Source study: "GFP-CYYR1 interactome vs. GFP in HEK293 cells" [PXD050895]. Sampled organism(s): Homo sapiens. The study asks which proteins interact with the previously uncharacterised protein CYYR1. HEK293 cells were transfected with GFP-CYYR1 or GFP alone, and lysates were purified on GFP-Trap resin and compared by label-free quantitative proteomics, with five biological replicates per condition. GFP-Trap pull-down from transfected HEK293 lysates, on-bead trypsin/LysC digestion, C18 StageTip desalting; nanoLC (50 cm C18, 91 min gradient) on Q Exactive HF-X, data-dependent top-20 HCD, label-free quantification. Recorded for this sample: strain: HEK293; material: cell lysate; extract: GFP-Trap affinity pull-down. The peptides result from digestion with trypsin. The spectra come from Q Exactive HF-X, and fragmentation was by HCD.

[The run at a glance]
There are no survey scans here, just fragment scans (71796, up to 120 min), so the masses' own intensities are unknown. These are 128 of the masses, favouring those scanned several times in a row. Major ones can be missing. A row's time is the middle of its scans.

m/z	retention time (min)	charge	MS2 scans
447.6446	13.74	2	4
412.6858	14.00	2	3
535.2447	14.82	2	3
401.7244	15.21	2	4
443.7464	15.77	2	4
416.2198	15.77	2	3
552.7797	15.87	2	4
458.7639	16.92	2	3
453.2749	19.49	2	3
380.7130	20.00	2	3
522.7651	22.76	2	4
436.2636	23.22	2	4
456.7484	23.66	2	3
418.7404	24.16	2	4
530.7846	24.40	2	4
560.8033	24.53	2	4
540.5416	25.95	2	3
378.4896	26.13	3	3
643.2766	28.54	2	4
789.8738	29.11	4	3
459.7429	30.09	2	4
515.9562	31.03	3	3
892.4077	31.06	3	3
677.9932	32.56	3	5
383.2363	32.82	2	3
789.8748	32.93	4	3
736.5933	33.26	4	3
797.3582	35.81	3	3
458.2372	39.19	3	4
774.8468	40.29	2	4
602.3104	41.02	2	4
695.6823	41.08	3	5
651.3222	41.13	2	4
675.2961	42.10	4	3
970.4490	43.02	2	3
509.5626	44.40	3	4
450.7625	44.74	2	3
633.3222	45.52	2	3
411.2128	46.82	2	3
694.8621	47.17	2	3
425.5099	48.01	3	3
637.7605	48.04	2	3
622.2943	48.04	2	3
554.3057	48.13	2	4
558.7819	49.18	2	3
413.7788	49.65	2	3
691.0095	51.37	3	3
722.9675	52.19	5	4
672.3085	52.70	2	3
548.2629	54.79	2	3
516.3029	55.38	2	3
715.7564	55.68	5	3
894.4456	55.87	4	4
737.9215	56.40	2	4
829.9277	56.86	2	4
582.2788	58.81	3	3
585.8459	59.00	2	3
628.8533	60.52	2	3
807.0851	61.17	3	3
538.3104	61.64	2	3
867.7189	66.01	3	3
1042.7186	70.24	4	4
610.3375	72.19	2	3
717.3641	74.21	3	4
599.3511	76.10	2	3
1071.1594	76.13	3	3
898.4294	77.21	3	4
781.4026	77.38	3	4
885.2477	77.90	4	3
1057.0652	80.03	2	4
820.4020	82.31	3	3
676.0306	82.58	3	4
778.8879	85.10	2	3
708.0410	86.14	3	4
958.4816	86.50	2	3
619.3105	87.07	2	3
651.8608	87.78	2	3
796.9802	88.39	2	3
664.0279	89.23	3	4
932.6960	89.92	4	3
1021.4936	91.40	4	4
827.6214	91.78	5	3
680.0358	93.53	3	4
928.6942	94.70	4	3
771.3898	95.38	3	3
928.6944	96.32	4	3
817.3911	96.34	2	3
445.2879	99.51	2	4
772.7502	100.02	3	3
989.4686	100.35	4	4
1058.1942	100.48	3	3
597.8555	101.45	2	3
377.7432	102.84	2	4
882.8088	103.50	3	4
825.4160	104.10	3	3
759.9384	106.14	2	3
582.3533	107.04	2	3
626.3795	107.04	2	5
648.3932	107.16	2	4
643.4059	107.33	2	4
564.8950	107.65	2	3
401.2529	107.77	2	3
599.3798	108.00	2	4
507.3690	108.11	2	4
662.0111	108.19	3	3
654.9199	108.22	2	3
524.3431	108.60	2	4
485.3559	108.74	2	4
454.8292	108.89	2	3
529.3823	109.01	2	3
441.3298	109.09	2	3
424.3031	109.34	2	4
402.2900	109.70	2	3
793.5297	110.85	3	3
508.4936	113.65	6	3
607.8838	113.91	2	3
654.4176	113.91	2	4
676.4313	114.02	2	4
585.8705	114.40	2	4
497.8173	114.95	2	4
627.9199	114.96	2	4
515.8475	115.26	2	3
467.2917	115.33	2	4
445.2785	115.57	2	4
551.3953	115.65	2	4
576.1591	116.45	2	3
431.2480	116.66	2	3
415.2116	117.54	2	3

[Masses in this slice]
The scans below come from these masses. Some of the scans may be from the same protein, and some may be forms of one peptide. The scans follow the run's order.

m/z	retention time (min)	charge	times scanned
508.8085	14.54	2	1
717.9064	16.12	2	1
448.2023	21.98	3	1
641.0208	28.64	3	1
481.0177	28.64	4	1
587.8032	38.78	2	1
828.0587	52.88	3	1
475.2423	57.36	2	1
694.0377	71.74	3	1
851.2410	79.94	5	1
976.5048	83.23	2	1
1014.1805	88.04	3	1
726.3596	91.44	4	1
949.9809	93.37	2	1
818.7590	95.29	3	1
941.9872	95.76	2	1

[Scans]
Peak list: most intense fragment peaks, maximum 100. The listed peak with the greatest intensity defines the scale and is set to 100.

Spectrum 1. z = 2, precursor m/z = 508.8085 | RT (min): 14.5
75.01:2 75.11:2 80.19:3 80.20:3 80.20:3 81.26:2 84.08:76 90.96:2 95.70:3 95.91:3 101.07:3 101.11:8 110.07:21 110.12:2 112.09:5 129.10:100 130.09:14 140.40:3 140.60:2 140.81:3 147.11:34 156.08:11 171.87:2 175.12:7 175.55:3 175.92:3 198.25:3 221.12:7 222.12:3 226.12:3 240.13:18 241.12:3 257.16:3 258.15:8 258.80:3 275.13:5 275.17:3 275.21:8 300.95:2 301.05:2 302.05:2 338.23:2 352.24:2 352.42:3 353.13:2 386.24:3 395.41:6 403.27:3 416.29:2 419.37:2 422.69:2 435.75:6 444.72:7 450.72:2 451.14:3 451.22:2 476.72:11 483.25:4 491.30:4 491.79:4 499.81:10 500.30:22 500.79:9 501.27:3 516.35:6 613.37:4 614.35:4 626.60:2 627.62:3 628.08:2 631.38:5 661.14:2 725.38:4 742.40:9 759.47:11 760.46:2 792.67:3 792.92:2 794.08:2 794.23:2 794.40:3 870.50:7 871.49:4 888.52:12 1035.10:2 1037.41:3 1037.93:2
Fragment matches: 84.08 is imm(K-NH3), 101.07 is imm(Q), 101.11 is a1, 129.10 is y1-H2O, 130.09 is y1-NH3, 147.11 is y1, 240.13 is int. AVS-H2O, 258.15 is int. AVS, 275.21 is y2, 386.24 is b4, 435.75 is b8++, 483.25 is b5-H2O, 499.81 is parent-H2O++, 500.30 is parent-NH3++, 501.27 is b5, 516.35 is y4, 613.37 is y5-H2O, 614.35 is y5-NH3, 631.38 is y5, 725.38 is b7-NH3, 742.40 is b7, 870.50 is b8, 871.49 is y8-NH3, 888.52 is y8
Interpretation: KAVSDQLKK (good)

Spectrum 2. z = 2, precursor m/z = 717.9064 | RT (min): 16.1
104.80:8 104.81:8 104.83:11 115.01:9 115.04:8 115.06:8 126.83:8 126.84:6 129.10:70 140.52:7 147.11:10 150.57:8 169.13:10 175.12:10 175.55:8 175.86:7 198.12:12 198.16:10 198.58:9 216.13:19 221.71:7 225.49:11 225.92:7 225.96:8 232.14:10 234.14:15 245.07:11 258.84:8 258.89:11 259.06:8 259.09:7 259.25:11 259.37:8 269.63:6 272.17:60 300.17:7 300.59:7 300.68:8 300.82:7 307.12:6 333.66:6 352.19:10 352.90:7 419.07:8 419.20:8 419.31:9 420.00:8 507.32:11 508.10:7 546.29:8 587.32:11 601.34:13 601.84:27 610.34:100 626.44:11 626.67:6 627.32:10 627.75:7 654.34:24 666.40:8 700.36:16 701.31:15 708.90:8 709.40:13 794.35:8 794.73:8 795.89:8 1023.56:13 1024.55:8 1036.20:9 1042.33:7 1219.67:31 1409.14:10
Fragment matches: 129.10 is y1-H2O, 147.11 is y1, 198.12 is b2-H2O, 216.13 is b2, 234.14 is y2, 601.34 is b10++, 601.84 is y10-NH3++, 610.34 is y10++, 708.90 is parent-H2O++, 709.40 is parent-H2O++ 13C, 1023.56 is y8
Interpretation: SKPVNKDRYISK (good)

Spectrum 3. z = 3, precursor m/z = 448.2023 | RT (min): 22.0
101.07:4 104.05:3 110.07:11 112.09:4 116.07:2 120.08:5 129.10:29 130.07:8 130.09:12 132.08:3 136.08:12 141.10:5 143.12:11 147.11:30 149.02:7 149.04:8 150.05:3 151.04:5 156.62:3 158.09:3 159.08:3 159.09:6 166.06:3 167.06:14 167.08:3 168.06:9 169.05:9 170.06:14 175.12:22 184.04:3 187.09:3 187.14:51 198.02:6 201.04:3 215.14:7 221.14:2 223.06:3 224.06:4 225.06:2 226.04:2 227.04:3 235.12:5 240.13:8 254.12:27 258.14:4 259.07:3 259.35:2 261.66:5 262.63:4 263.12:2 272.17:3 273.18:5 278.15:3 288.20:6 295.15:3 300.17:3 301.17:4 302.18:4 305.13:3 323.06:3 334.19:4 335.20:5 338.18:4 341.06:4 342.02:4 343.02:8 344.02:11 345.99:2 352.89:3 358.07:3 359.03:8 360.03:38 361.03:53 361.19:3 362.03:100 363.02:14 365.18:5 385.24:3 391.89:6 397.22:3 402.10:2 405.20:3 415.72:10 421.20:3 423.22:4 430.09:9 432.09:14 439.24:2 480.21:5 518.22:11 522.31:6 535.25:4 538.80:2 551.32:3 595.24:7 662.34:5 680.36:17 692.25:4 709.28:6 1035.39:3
Fragment matches: 104.05 is imm(M), 129.10 is y1-H2O, 130.09 is y1-NH3, 136.08 is imm(Y), 147.11 is y1, 240.13 is b2-H2O, 258.14 is b2, 278.15 is y2, 365.18 is y3, 421.20 is b3, 480.21 is y4, 518.22 is b4-NH3, 535.25 is b4, 595.24 is y5, 692.25 is y6-NH3, 709.28 is y6
Interpretation: KEYNVNDDSMK (good)

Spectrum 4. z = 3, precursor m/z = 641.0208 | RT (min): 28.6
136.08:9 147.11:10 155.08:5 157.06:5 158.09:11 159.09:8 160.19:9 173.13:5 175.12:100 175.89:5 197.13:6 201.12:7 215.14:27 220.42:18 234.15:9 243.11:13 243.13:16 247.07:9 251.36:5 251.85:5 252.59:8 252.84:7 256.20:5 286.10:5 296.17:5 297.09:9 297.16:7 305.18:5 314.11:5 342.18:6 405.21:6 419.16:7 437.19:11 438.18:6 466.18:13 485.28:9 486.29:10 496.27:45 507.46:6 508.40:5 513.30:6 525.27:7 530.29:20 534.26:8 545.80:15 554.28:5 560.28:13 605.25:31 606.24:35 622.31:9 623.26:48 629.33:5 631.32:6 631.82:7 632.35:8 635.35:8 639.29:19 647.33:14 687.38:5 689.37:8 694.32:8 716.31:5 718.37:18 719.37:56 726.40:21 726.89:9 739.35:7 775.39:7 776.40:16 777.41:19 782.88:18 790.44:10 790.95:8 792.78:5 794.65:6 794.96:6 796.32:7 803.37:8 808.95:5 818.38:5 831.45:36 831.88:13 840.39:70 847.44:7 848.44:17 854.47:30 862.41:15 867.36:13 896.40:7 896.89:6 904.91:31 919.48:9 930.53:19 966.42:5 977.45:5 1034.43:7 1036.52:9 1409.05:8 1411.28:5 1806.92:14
Fragment matches: 147.11 is y1, 158.09 is a2, 234.15 is y2, 243.11 is b3, 297.16 is int. PQA, 305.18 is y3, 342.18 is b4, 496.27 is b10++, 530.29 is y5, 545.80 is b11++, 635.35 is parent-NH3+++, 687.38 is b14-H2O++, 718.37 is y7, 726.40 is y14++, 790.44 is y15++, 808.95 is b16++, 831.45 is y8, 854.47 is b9, 930.53 is y9
Interpretation: ANGVKPSTVHVISTPQASK (firm)

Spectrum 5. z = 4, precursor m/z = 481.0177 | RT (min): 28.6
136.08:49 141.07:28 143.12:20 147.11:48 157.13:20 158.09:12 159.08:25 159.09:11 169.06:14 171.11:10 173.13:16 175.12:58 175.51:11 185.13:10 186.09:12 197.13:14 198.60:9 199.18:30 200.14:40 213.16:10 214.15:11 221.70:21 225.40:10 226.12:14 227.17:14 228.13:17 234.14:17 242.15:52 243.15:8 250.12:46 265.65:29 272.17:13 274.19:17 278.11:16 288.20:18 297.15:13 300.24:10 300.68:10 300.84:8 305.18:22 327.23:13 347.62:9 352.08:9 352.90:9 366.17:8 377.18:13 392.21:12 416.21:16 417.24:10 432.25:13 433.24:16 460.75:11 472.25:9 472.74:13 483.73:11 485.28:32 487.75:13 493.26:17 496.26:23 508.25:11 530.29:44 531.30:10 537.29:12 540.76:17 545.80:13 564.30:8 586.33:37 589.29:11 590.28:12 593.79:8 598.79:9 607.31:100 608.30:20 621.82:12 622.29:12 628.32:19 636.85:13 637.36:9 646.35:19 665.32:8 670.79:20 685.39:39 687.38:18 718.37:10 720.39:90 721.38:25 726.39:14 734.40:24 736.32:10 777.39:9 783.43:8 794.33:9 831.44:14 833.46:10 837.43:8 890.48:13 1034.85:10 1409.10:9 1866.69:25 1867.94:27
Same neutral mass as scan 4, in a different charge state and at about the same time. Shared peaks include scan 4's b11++, y1, y2, y3, y5, y7, y8 and y14++.
Fragment matches: 147.11 is y1, 158.09 is a2, 169.06 is b2-NH3, 186.09 is b2, 234.14 is y2, 265.65 is y5++, 297.15 is int. PQA, 305.18 is y3, 416.21 is y4-NH3, 433.24 is y4, 487.75 is b10-NH3++, 496.26 is b10++, 530.29 is y5, 537.29 is b11-NH3++, 545.80 is b11++, 636.85 is b13-H2O++, 637.36 is b13-NH3++, 687.38 is b14-H2O++, 718.37 is y7, 726.39 is y14++, 831.44 is y8, 837.43 is b9-NH3
Interpretation: ANGVKPSTVHVISTPQASK (firm)

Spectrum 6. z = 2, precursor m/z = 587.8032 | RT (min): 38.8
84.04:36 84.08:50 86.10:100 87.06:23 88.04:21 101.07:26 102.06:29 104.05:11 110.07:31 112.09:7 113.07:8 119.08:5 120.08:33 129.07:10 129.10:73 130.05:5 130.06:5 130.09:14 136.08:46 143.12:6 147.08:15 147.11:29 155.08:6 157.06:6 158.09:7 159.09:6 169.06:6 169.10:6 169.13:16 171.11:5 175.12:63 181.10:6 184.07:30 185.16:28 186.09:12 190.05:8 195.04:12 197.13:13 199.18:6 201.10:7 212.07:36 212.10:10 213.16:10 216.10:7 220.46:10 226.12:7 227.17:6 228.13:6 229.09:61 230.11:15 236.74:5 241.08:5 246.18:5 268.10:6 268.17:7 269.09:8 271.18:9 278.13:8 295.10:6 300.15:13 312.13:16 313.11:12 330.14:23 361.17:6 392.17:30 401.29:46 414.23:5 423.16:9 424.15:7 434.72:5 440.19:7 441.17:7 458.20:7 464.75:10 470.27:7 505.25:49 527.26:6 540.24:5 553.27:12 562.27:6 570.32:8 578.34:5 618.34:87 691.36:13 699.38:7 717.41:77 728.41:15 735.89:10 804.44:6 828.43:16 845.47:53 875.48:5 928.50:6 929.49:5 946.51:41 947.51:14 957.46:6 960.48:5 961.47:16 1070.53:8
Fragment matches: 84.04 is imm(Q-NH3), 86.10 is imm(L/I), 87.06 is a1, 101.07 is imm(Q), 112.09 is imm(R-NH3), 158.09 is y1-NH3, 175.12 is y1, 185.16 is int. VL-CO, 199.18 is int. LI-CO, 201.10 is a2, 212.07 is b2-NH3, 212.10 is int. TQ-H2O, 213.16 is int. VL, 216.10 is int. NT, 227.17 is int. LI, 228.13 is int. QV, 229.09 is b2, 230.11 is int. TQ, 278.13 is y2, 312.13 is b3-H2O, 313.11 is b3-NH3, 330.14 is b3, 392.17 is y3, 440.19 is b4-H2O, 441.17 is b4-NH3, 458.20 is b4, 464.75 is y8-H2O++, 505.25 is y4, 540.24 is b5-NH3, 618.34 is y5, 717.41 is y6, 828.43 is y7-NH3, 845.47 is y7, 928.50 is y8-H2O, 929.49 is y8-NH3, 946.51 is y8
Interpretation: NNTQVLINCR (firm)

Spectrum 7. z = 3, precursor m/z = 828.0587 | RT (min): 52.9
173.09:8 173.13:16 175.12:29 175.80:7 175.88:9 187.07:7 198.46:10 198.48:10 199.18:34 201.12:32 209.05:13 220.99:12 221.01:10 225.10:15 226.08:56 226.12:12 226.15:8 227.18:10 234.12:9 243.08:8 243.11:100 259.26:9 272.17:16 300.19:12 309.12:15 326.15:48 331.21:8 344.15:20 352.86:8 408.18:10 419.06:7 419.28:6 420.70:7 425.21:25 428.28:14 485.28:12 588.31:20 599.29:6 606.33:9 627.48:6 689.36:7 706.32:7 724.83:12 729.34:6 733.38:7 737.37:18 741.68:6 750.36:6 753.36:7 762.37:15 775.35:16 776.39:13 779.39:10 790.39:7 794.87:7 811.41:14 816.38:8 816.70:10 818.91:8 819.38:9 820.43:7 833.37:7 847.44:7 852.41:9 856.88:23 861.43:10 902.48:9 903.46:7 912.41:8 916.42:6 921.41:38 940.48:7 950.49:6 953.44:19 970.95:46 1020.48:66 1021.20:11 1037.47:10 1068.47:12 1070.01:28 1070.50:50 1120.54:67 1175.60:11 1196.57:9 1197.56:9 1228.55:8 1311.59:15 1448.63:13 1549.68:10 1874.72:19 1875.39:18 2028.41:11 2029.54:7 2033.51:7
Fragment matches: 173.13 is int. TV-CO, 175.12 is y1, 201.12 is int. TV, 225.10 is b2-H2O, 226.08 is b2-NH3, 243.11 is b2, 300.19 is int. TVV, 326.15 is b3-H2O, 331.21 is y3, 344.15 is b3, 425.21 is b4-H2O, 606.33 is y5, 724.83 is y12++, 737.37 is y6, 775.35 is y13++, 852.41 is y7, 856.88 is y14++, 912.41 is y15-H2O++, 916.42 is b8-NH3, 921.41 is y15++, 953.44 is y8, 970.95 is y16++, 1020.48 is y17++, 1068.47 is y9, 1070.01 is y18++, 1070.50 is y18++ 13C, 1120.54 is y19++, 1196.57 is y10, 1197.56 is y10 13C, 1311.59 is y11, 1448.63 is y12, 1549.68 is y13
Interpretation: NQTVVVEYTHDKDTDMFQVGR (firm)

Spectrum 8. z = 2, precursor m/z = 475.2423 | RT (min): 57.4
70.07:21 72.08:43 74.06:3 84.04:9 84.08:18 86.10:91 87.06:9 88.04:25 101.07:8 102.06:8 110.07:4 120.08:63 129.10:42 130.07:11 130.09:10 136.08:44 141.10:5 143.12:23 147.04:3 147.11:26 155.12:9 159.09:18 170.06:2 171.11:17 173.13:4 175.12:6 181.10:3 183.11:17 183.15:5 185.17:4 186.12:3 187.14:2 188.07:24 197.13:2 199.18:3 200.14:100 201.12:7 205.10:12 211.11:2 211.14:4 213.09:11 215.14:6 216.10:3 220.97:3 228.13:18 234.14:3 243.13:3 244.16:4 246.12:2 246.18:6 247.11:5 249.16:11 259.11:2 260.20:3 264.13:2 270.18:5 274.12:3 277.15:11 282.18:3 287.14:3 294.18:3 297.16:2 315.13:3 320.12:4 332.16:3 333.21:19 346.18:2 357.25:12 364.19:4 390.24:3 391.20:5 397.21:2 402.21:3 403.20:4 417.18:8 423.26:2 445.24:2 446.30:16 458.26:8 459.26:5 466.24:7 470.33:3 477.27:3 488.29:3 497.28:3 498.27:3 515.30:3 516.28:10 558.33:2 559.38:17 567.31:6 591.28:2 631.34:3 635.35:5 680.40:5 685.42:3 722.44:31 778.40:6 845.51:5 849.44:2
Fragment matches: none
Interpretation: no peptide assigned
Part of the spectrum fits: NLYIISVK, charge 2, m/z 475.29; its peaks: 147.11 is y1, 228.13 is b2, 246.18 is y2, 333.21 is y3, 391.20 is b3, 446.30 is y4, 559.38 is y5, 722.44 is y6

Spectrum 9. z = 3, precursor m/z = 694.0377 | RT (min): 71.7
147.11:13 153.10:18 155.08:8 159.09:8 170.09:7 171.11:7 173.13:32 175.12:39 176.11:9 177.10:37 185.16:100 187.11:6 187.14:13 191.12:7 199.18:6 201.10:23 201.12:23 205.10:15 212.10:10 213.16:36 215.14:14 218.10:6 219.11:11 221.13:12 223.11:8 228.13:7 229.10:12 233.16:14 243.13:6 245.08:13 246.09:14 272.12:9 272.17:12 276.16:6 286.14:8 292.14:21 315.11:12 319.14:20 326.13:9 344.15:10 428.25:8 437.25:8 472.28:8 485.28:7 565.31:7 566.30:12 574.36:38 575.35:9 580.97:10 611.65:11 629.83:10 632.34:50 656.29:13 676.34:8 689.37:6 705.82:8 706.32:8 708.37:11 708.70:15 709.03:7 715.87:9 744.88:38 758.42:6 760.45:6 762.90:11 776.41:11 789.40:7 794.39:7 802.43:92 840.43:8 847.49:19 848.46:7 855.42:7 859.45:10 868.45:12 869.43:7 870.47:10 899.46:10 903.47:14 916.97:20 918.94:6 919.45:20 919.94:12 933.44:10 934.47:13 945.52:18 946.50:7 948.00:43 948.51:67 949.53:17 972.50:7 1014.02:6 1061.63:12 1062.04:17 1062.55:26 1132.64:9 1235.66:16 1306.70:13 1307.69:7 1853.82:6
Fragment matches: 147.11 is y1, 185.16 is a2, 213.16 is b2, 574.36 is y5, 760.45 is y7, 762.90 is y15++, 847.49 is y8, 934.47 is y18++, 1061.63 is y10, 1132.64 is y11, 1235.66 is y12, 1306.70 is y13
Interpretation: VIEDVAFACALTSSVPTTKK (firm)

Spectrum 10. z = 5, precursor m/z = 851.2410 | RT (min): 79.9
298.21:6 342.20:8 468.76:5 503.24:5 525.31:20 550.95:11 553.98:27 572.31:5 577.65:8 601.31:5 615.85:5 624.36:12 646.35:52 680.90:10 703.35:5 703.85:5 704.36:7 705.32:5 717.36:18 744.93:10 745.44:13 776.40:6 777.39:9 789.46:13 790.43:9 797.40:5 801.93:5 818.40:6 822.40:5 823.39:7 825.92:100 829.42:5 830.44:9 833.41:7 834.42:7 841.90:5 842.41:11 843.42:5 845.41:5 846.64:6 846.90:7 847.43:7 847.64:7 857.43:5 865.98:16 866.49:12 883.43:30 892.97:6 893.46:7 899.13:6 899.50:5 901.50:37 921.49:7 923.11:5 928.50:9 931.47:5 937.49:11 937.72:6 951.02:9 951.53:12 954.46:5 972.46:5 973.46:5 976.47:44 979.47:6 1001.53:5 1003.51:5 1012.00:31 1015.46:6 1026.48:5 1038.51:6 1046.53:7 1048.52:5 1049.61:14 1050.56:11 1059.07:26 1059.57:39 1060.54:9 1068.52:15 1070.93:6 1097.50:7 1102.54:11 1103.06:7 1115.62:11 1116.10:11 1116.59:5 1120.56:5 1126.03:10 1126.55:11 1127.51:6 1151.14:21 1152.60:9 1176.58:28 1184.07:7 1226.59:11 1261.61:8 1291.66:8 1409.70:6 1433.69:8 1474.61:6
Fragment matches: 468.76 is b9++, 525.31 is b10++, 550.95 is y15+++, 553.98 is b16+++, 577.65 is b17+++, 615.85 is b12-NH3++, 624.36 is b12++, 646.35 is y12++, 680.90 is b13++, 703.85 is y13++, 717.36 is y7, 744.93 is b14++, 777.39 is y14++, 825.92 is y15++, 847.64 is parent-H2O^5, 865.98 is b17++, 883.43 is y16++, 892.97 is b18-NH3++, 901.50 is b18++, 951.02 is b19++, 976.47 is y17++, 1012.00 is y18++, 1049.61 is b10, 1050.56 is b21-NH3++, 1059.07 is b21++, 1059.57 is b21++ 13C, 1068.52 is y19++, 1115.62 is b22++, 1126.03 is y20++, 1151.14 is b23++, 1176.58 is y21++, 1261.61 is y23++
Interpretation: KPGRLPDTALPTLQNGAAVTDLAWDPFDPHRLAVAGEDAR (good)

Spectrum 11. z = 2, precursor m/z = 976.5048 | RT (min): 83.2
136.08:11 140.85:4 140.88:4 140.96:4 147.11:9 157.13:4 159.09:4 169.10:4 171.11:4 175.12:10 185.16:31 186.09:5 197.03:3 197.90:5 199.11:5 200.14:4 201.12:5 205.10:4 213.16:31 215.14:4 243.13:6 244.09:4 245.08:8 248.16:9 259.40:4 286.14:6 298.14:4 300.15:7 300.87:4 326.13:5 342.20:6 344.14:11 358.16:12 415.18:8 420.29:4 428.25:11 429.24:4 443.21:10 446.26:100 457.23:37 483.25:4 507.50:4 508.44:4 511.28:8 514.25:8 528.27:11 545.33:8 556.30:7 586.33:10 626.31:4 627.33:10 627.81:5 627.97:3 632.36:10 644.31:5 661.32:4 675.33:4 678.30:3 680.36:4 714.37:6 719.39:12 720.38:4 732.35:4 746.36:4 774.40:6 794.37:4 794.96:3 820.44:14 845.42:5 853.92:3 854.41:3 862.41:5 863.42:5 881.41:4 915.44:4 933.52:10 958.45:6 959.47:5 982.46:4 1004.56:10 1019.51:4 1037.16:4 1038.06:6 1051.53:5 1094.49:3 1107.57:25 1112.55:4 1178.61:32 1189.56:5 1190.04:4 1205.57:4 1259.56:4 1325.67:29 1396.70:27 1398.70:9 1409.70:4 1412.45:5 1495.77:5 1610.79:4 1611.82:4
Against scan 9, the neutral mass is about 128.10 Da lighter. Recurring here: that scan's b2 and y1. Shifted by that mass: scan 9's y5 to 446.26 (y4 here), y7 to 632.36 (y6 here), y8 to 719.39 (y7 here), y10 to 933.52 (y9 here), y11 to 1004.56 (y10 here).
Fragment matches: 147.11 is y1, 171.11 is int. VA, 185.16 is a2, 199.11 is int. PT, 213.16 is b2, 215.14 is int. LT, 243.13 is int. IE, 245.08 is int. ED, 248.16 is y2, 286.14 is int. DVA, 300.15 is int. PTT, 326.13 is int. EDV-H2O, 342.20 is b3, 344.14 is int. EDV, 358.16 is int. IED, 415.18 is int. EDVA, 428.25 is y4-H2O, 429.24 is y4-NH3, 446.26 is y4, 457.23 is b4, 545.33 is y5, 556.30 is b5, 627.33 is b6, 632.36 is y6, 719.39 is y7, 774.40 is b7, 820.44 is y8, 933.52 is y9, 1004.56 is y10, 1107.57 is y11, 1178.61 is y12, 1325.67 is y13, 1396.70 is y14, 1495.77 is y15, 1610.79 is y16
Interpretation: VIEDVAFACALTSSVPTTK (firm)

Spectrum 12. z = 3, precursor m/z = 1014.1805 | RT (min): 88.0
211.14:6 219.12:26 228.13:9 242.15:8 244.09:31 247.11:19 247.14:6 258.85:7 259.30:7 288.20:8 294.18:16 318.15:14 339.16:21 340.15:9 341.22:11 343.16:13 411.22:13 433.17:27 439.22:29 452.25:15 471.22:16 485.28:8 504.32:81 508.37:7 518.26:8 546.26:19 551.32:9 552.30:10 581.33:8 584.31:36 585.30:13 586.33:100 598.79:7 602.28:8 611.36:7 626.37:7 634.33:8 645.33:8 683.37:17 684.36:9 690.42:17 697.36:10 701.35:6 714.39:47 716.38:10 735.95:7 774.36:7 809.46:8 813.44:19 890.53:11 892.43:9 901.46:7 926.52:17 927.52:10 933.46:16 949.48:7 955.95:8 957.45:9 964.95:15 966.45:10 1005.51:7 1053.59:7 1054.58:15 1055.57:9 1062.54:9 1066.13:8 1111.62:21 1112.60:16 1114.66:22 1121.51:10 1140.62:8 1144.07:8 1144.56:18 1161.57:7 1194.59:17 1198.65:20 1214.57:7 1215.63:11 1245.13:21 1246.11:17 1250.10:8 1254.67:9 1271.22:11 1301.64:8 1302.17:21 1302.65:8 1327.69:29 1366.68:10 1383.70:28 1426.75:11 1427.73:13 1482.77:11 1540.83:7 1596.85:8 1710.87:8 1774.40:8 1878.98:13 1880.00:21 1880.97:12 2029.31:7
Fragment matches: 288.20 is y2, 340.15 is b3, 411.22 is a4, 439.22 is b4, 552.30 is b5, 809.46 is y7, 892.43 is y16++, 966.45 is b17++, 1005.51 is y18++, 1062.54 is y19++, 1144.07 is y20++, 1144.56 is y20++ 13C, 1194.59 is y21++, 1245.13 is y22++, 1878.98 is y17-H2O
Interpretation: (-17.03)-QDIVLTTYNILTHDYGTKGDSPLHSIR (good)

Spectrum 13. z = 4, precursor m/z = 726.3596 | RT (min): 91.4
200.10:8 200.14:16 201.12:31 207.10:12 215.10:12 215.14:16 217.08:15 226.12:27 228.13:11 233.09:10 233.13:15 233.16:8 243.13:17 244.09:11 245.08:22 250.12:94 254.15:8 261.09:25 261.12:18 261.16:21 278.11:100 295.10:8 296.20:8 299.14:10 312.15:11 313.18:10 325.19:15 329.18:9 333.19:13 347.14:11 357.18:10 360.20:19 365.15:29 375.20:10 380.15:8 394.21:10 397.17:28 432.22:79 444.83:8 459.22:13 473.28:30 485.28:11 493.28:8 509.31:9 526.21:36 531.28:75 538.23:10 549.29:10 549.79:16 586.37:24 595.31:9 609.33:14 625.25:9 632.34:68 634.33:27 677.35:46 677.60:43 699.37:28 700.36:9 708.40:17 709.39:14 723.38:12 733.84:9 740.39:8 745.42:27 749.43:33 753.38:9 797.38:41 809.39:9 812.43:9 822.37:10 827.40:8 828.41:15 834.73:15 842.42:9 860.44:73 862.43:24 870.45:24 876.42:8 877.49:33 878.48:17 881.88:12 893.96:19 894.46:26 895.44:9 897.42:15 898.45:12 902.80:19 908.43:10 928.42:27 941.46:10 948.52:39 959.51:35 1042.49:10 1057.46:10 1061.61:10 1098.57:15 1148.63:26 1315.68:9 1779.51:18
Fragment matches: 250.12 is a2, 261.09 is b2-NH3, 261.16 is y2, 278.11 is b2, 347.14 is b3-H2O, 357.18 is int. DQI, 365.15 is b3, 375.20 is y3, 432.22 is y4, 531.28 is y5, 538.23 is int. PYYN, 625.25 is b5, 632.34 is y6, 745.42 is y7, 842.42 is y8-H2O, 860.44 is y8, 893.96 is y16++, 894.46 is y16++ 13C, 959.51 is y9, 1315.68 is y12
Interpretation: NYSPYYNTIDDLKDQIVDLTVGNNK (firm)
Looks chimeric with: QVTITGSAASISLAQYLINAR, charge 3, m/z 726.40; its peaks: 228.13 is b2, 329.18 is b3, 360.20 is y3, 473.28 is y4, 586.37 is y5, 749.43 is y6, 877.49 is y7, 948.52 is y8, 1061.61 is y9, 1148.63 is y10

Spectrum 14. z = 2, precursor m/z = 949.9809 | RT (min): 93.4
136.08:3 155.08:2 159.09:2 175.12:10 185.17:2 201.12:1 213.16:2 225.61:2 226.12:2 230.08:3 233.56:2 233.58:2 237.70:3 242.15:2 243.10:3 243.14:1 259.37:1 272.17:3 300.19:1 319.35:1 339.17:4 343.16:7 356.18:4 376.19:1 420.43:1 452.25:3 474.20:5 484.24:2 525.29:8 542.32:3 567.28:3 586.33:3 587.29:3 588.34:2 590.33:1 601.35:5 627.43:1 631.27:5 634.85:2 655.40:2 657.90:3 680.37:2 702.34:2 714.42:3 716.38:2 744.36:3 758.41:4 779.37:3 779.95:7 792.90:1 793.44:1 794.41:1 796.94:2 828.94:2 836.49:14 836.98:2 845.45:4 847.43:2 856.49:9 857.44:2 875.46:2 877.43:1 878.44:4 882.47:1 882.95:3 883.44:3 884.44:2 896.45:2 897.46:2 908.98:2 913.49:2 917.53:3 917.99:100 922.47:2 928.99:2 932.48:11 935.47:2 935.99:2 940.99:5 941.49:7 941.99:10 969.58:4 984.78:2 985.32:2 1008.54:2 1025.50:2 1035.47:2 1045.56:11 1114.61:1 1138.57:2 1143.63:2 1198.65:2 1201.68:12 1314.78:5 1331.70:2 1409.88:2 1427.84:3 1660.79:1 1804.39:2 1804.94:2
Fragment matches: 175.12 is y1, 243.10 is b2, 356.18 is b3, 484.24 is b4, 525.29 is y5-NH3, 542.32 is y5, 631.27 is b5, 634.85 is y11++, 655.40 is y6, 680.37 is b6-CH4SO, 744.36 is b6, 796.94 is y14-CH4SO++, 828.94 is y14++, 857.44 is b7, 896.45 is y8-NH3, 913.49 is y8, 917.99 is parent-CH4SO++, 940.99 is parent-H2O++, 941.49 is parent-H2O++ 13C, 941.99 is parent-H2O++ 13C2, 1025.50 is y9-NH3
Interpretation: (+42.01)-AELQM(+15.99)LLEEEIPGGRR (firm)

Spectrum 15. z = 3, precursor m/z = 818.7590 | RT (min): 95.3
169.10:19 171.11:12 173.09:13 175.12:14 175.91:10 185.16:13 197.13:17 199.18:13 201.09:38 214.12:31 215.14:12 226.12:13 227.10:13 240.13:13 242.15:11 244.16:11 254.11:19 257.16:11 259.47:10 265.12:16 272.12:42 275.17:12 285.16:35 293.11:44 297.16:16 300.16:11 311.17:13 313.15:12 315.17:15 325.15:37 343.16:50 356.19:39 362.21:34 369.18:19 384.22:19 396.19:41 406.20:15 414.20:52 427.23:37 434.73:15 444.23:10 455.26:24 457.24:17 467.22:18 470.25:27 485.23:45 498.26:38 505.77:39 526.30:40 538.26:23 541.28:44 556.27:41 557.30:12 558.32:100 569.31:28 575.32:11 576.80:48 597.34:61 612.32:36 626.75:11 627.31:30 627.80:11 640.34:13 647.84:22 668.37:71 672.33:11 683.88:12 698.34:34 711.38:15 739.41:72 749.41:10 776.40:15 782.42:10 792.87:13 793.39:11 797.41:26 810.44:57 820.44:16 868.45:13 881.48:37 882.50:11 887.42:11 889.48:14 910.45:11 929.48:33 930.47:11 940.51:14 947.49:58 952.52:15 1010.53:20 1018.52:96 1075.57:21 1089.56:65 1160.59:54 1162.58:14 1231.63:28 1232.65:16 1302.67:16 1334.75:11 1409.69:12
Fragment matches: 171.11 is int. AV, 173.09 is a2, 197.13 is int. PV, 201.09 is b2, 214.12 is int. AAA, 227.10 is int. EP, 242.15 is int. AAV, 254.11 is b3-H2O, 257.16 is y3-H2O, 272.12 is b3, 275.17 is y3, 285.16 is int. AAAA, 315.17 is a4, 325.15 is b4-H2O, 343.16 is b4, 362.21 is y4, 369.18 is int. AAEP, 396.19 is b5-H2O, 414.20 is b5, 457.24 is a6, 467.22 is b6-H2O, 485.23 is b6, 538.26 is b7-H2O, 556.27 is b7, 558.32 is y6, 627.31 is b8, 698.34 is b9, 797.41 is b10, 868.45 is b11, 929.48 is y9-H2O, 930.47 is y9-NH3, 947.49 is y9, 1010.53 is b13, 1018.52 is y10, 1089.56 is y11, 1160.59 is y12, 1231.63 is y13, 1302.67 is y14
Interpretation: EAAAAAAAAVAAAAAAAAAAEPYPVSGAK (firm)

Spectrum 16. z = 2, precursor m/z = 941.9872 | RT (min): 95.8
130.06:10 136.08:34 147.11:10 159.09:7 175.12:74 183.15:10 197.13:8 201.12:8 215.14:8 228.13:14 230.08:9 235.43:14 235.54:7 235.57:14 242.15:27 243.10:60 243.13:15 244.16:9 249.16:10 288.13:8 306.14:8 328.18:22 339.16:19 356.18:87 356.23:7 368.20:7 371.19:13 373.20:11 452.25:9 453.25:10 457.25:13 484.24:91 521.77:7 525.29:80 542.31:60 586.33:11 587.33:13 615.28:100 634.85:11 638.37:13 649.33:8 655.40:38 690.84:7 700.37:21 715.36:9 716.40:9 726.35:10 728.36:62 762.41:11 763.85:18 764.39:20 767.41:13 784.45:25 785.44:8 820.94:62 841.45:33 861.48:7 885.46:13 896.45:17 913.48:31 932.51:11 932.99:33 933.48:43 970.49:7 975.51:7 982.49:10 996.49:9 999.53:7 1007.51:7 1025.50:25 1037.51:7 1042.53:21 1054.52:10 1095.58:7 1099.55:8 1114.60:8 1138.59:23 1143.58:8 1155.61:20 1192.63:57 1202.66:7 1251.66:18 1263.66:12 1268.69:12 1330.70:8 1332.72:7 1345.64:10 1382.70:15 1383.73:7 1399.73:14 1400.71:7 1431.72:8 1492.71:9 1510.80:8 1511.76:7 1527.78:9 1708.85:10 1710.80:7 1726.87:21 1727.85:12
Relative to scan 14, the neutral mass is about 15.99 Da lighter. The peaks in common include scan 14's b2, b3, b4, y1, y5, y6, y8 and y11++. Shifted by that mass, divided by the ion's charge: that scan's b5 to 615.28, b6 to 728.36, b7 to 841.45, y14++ to 820.94.
Fragment matches: 175.12 is y1, 215.14 is int. EL-CO, 242.15 is int. LQ, 243.10 is b2, 243.13 is int. EL, 328.18 is a3, 356.18 is b3, 368.20 is int. PGGR, 371.19 is int. ELQ, 457.25 is y8++, 484.24 is b4, 521.77 is y9++, 525.29 is y5-NH3, 542.31 is y5, 615.28 is b5, 634.85 is y11++, 638.37 is y6-NH3, 655.40 is y6, 700.37 is y12++, 728.36 is b6, 764.39 is y13++, 767.41 is y7-NH3, 784.45 is y7, 820.94 is y14++, 841.45 is b7, 885.46 is y15++, 896.45 is y8-NH3, 913.48 is y8, 932.99 is parent-H2O++, 933.48 is parent-NH3++, 970.49 is b8, 1025.50 is y9-NH3, 1042.53 is y9, 1138.59 is y10-NH3, 1155.61 is y10, 1251.66 is y11-NH3, 1268.69 is y11, 1382.70 is y12-NH3, 1399.73 is y12, 1527.78 is y13, 1708.85 is b15
Interpretation: (+42.01)-AELQMLLEEEIPGGRR (firm)

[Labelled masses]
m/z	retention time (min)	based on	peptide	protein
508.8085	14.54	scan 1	KAVSDQLKK	HLTF
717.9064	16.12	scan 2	SKPVNKDRYISK	SNRPD2
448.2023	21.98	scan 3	KEYNVNDDSMK	HLTF
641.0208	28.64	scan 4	ANGVKPSTVHVISTPQASK	PELI2
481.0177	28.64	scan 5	ANGVKPSTVHVISTPQASK	PELI2
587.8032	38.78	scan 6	NNTQVLINCR	SNRPD2
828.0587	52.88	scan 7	NQTVVVEYTHDKDTDMFQVGR	PELI2
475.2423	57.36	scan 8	unassigned	-
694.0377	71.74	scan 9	VIEDVAFACALTSSVPTTKK	HLTF
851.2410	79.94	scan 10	KPGRLPDTALPTLQNGAAVTDLAWDPFDPHRLAVAGEDAR	CORO7
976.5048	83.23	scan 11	VIEDVAFACALTSSVPTTK	HLTF
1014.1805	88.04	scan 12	(-17.03)-QDIVLTTYNILTHDYGTKGDSPLHSIR	HLTF
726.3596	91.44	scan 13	NYSPYYNTIDDLKDQIVDLTVGNNK	KRT9 (or a close relative), a contaminant
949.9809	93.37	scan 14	(+42.01)-AELQM(+15.99)LLEEEIPGGRR	ABI2
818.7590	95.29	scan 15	EAAAAAAAAVAAAAAAAAAAEPYPVSGAK	ALKBH5
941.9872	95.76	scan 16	(+42.01)-AELQMLLEEEIPGGRR	ABI2

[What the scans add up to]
- Scans 1, 3, 9, 11 and 12: 5 peptides of Helicase-like transcription factor (HLTF, Q14527). These scans cover residues 158-166, 330-340, 434-453 and 524-550 of its 1009 residues.
- Scans 2 and 6: 2 peptides of Small nuclear ribonucleoprotein Sm D2 (SNRPD2, P62316). These scans cover residues 38-47 and 87-98 of its 118 residues.
- Scans 4, 5 and 7: 2 peptides of E3 ubiquitin-protein ligase pellino homolog 2 (PELI2, Q9HAT8). These scans cover residues 51-69 and 86-106 of its 420 residues.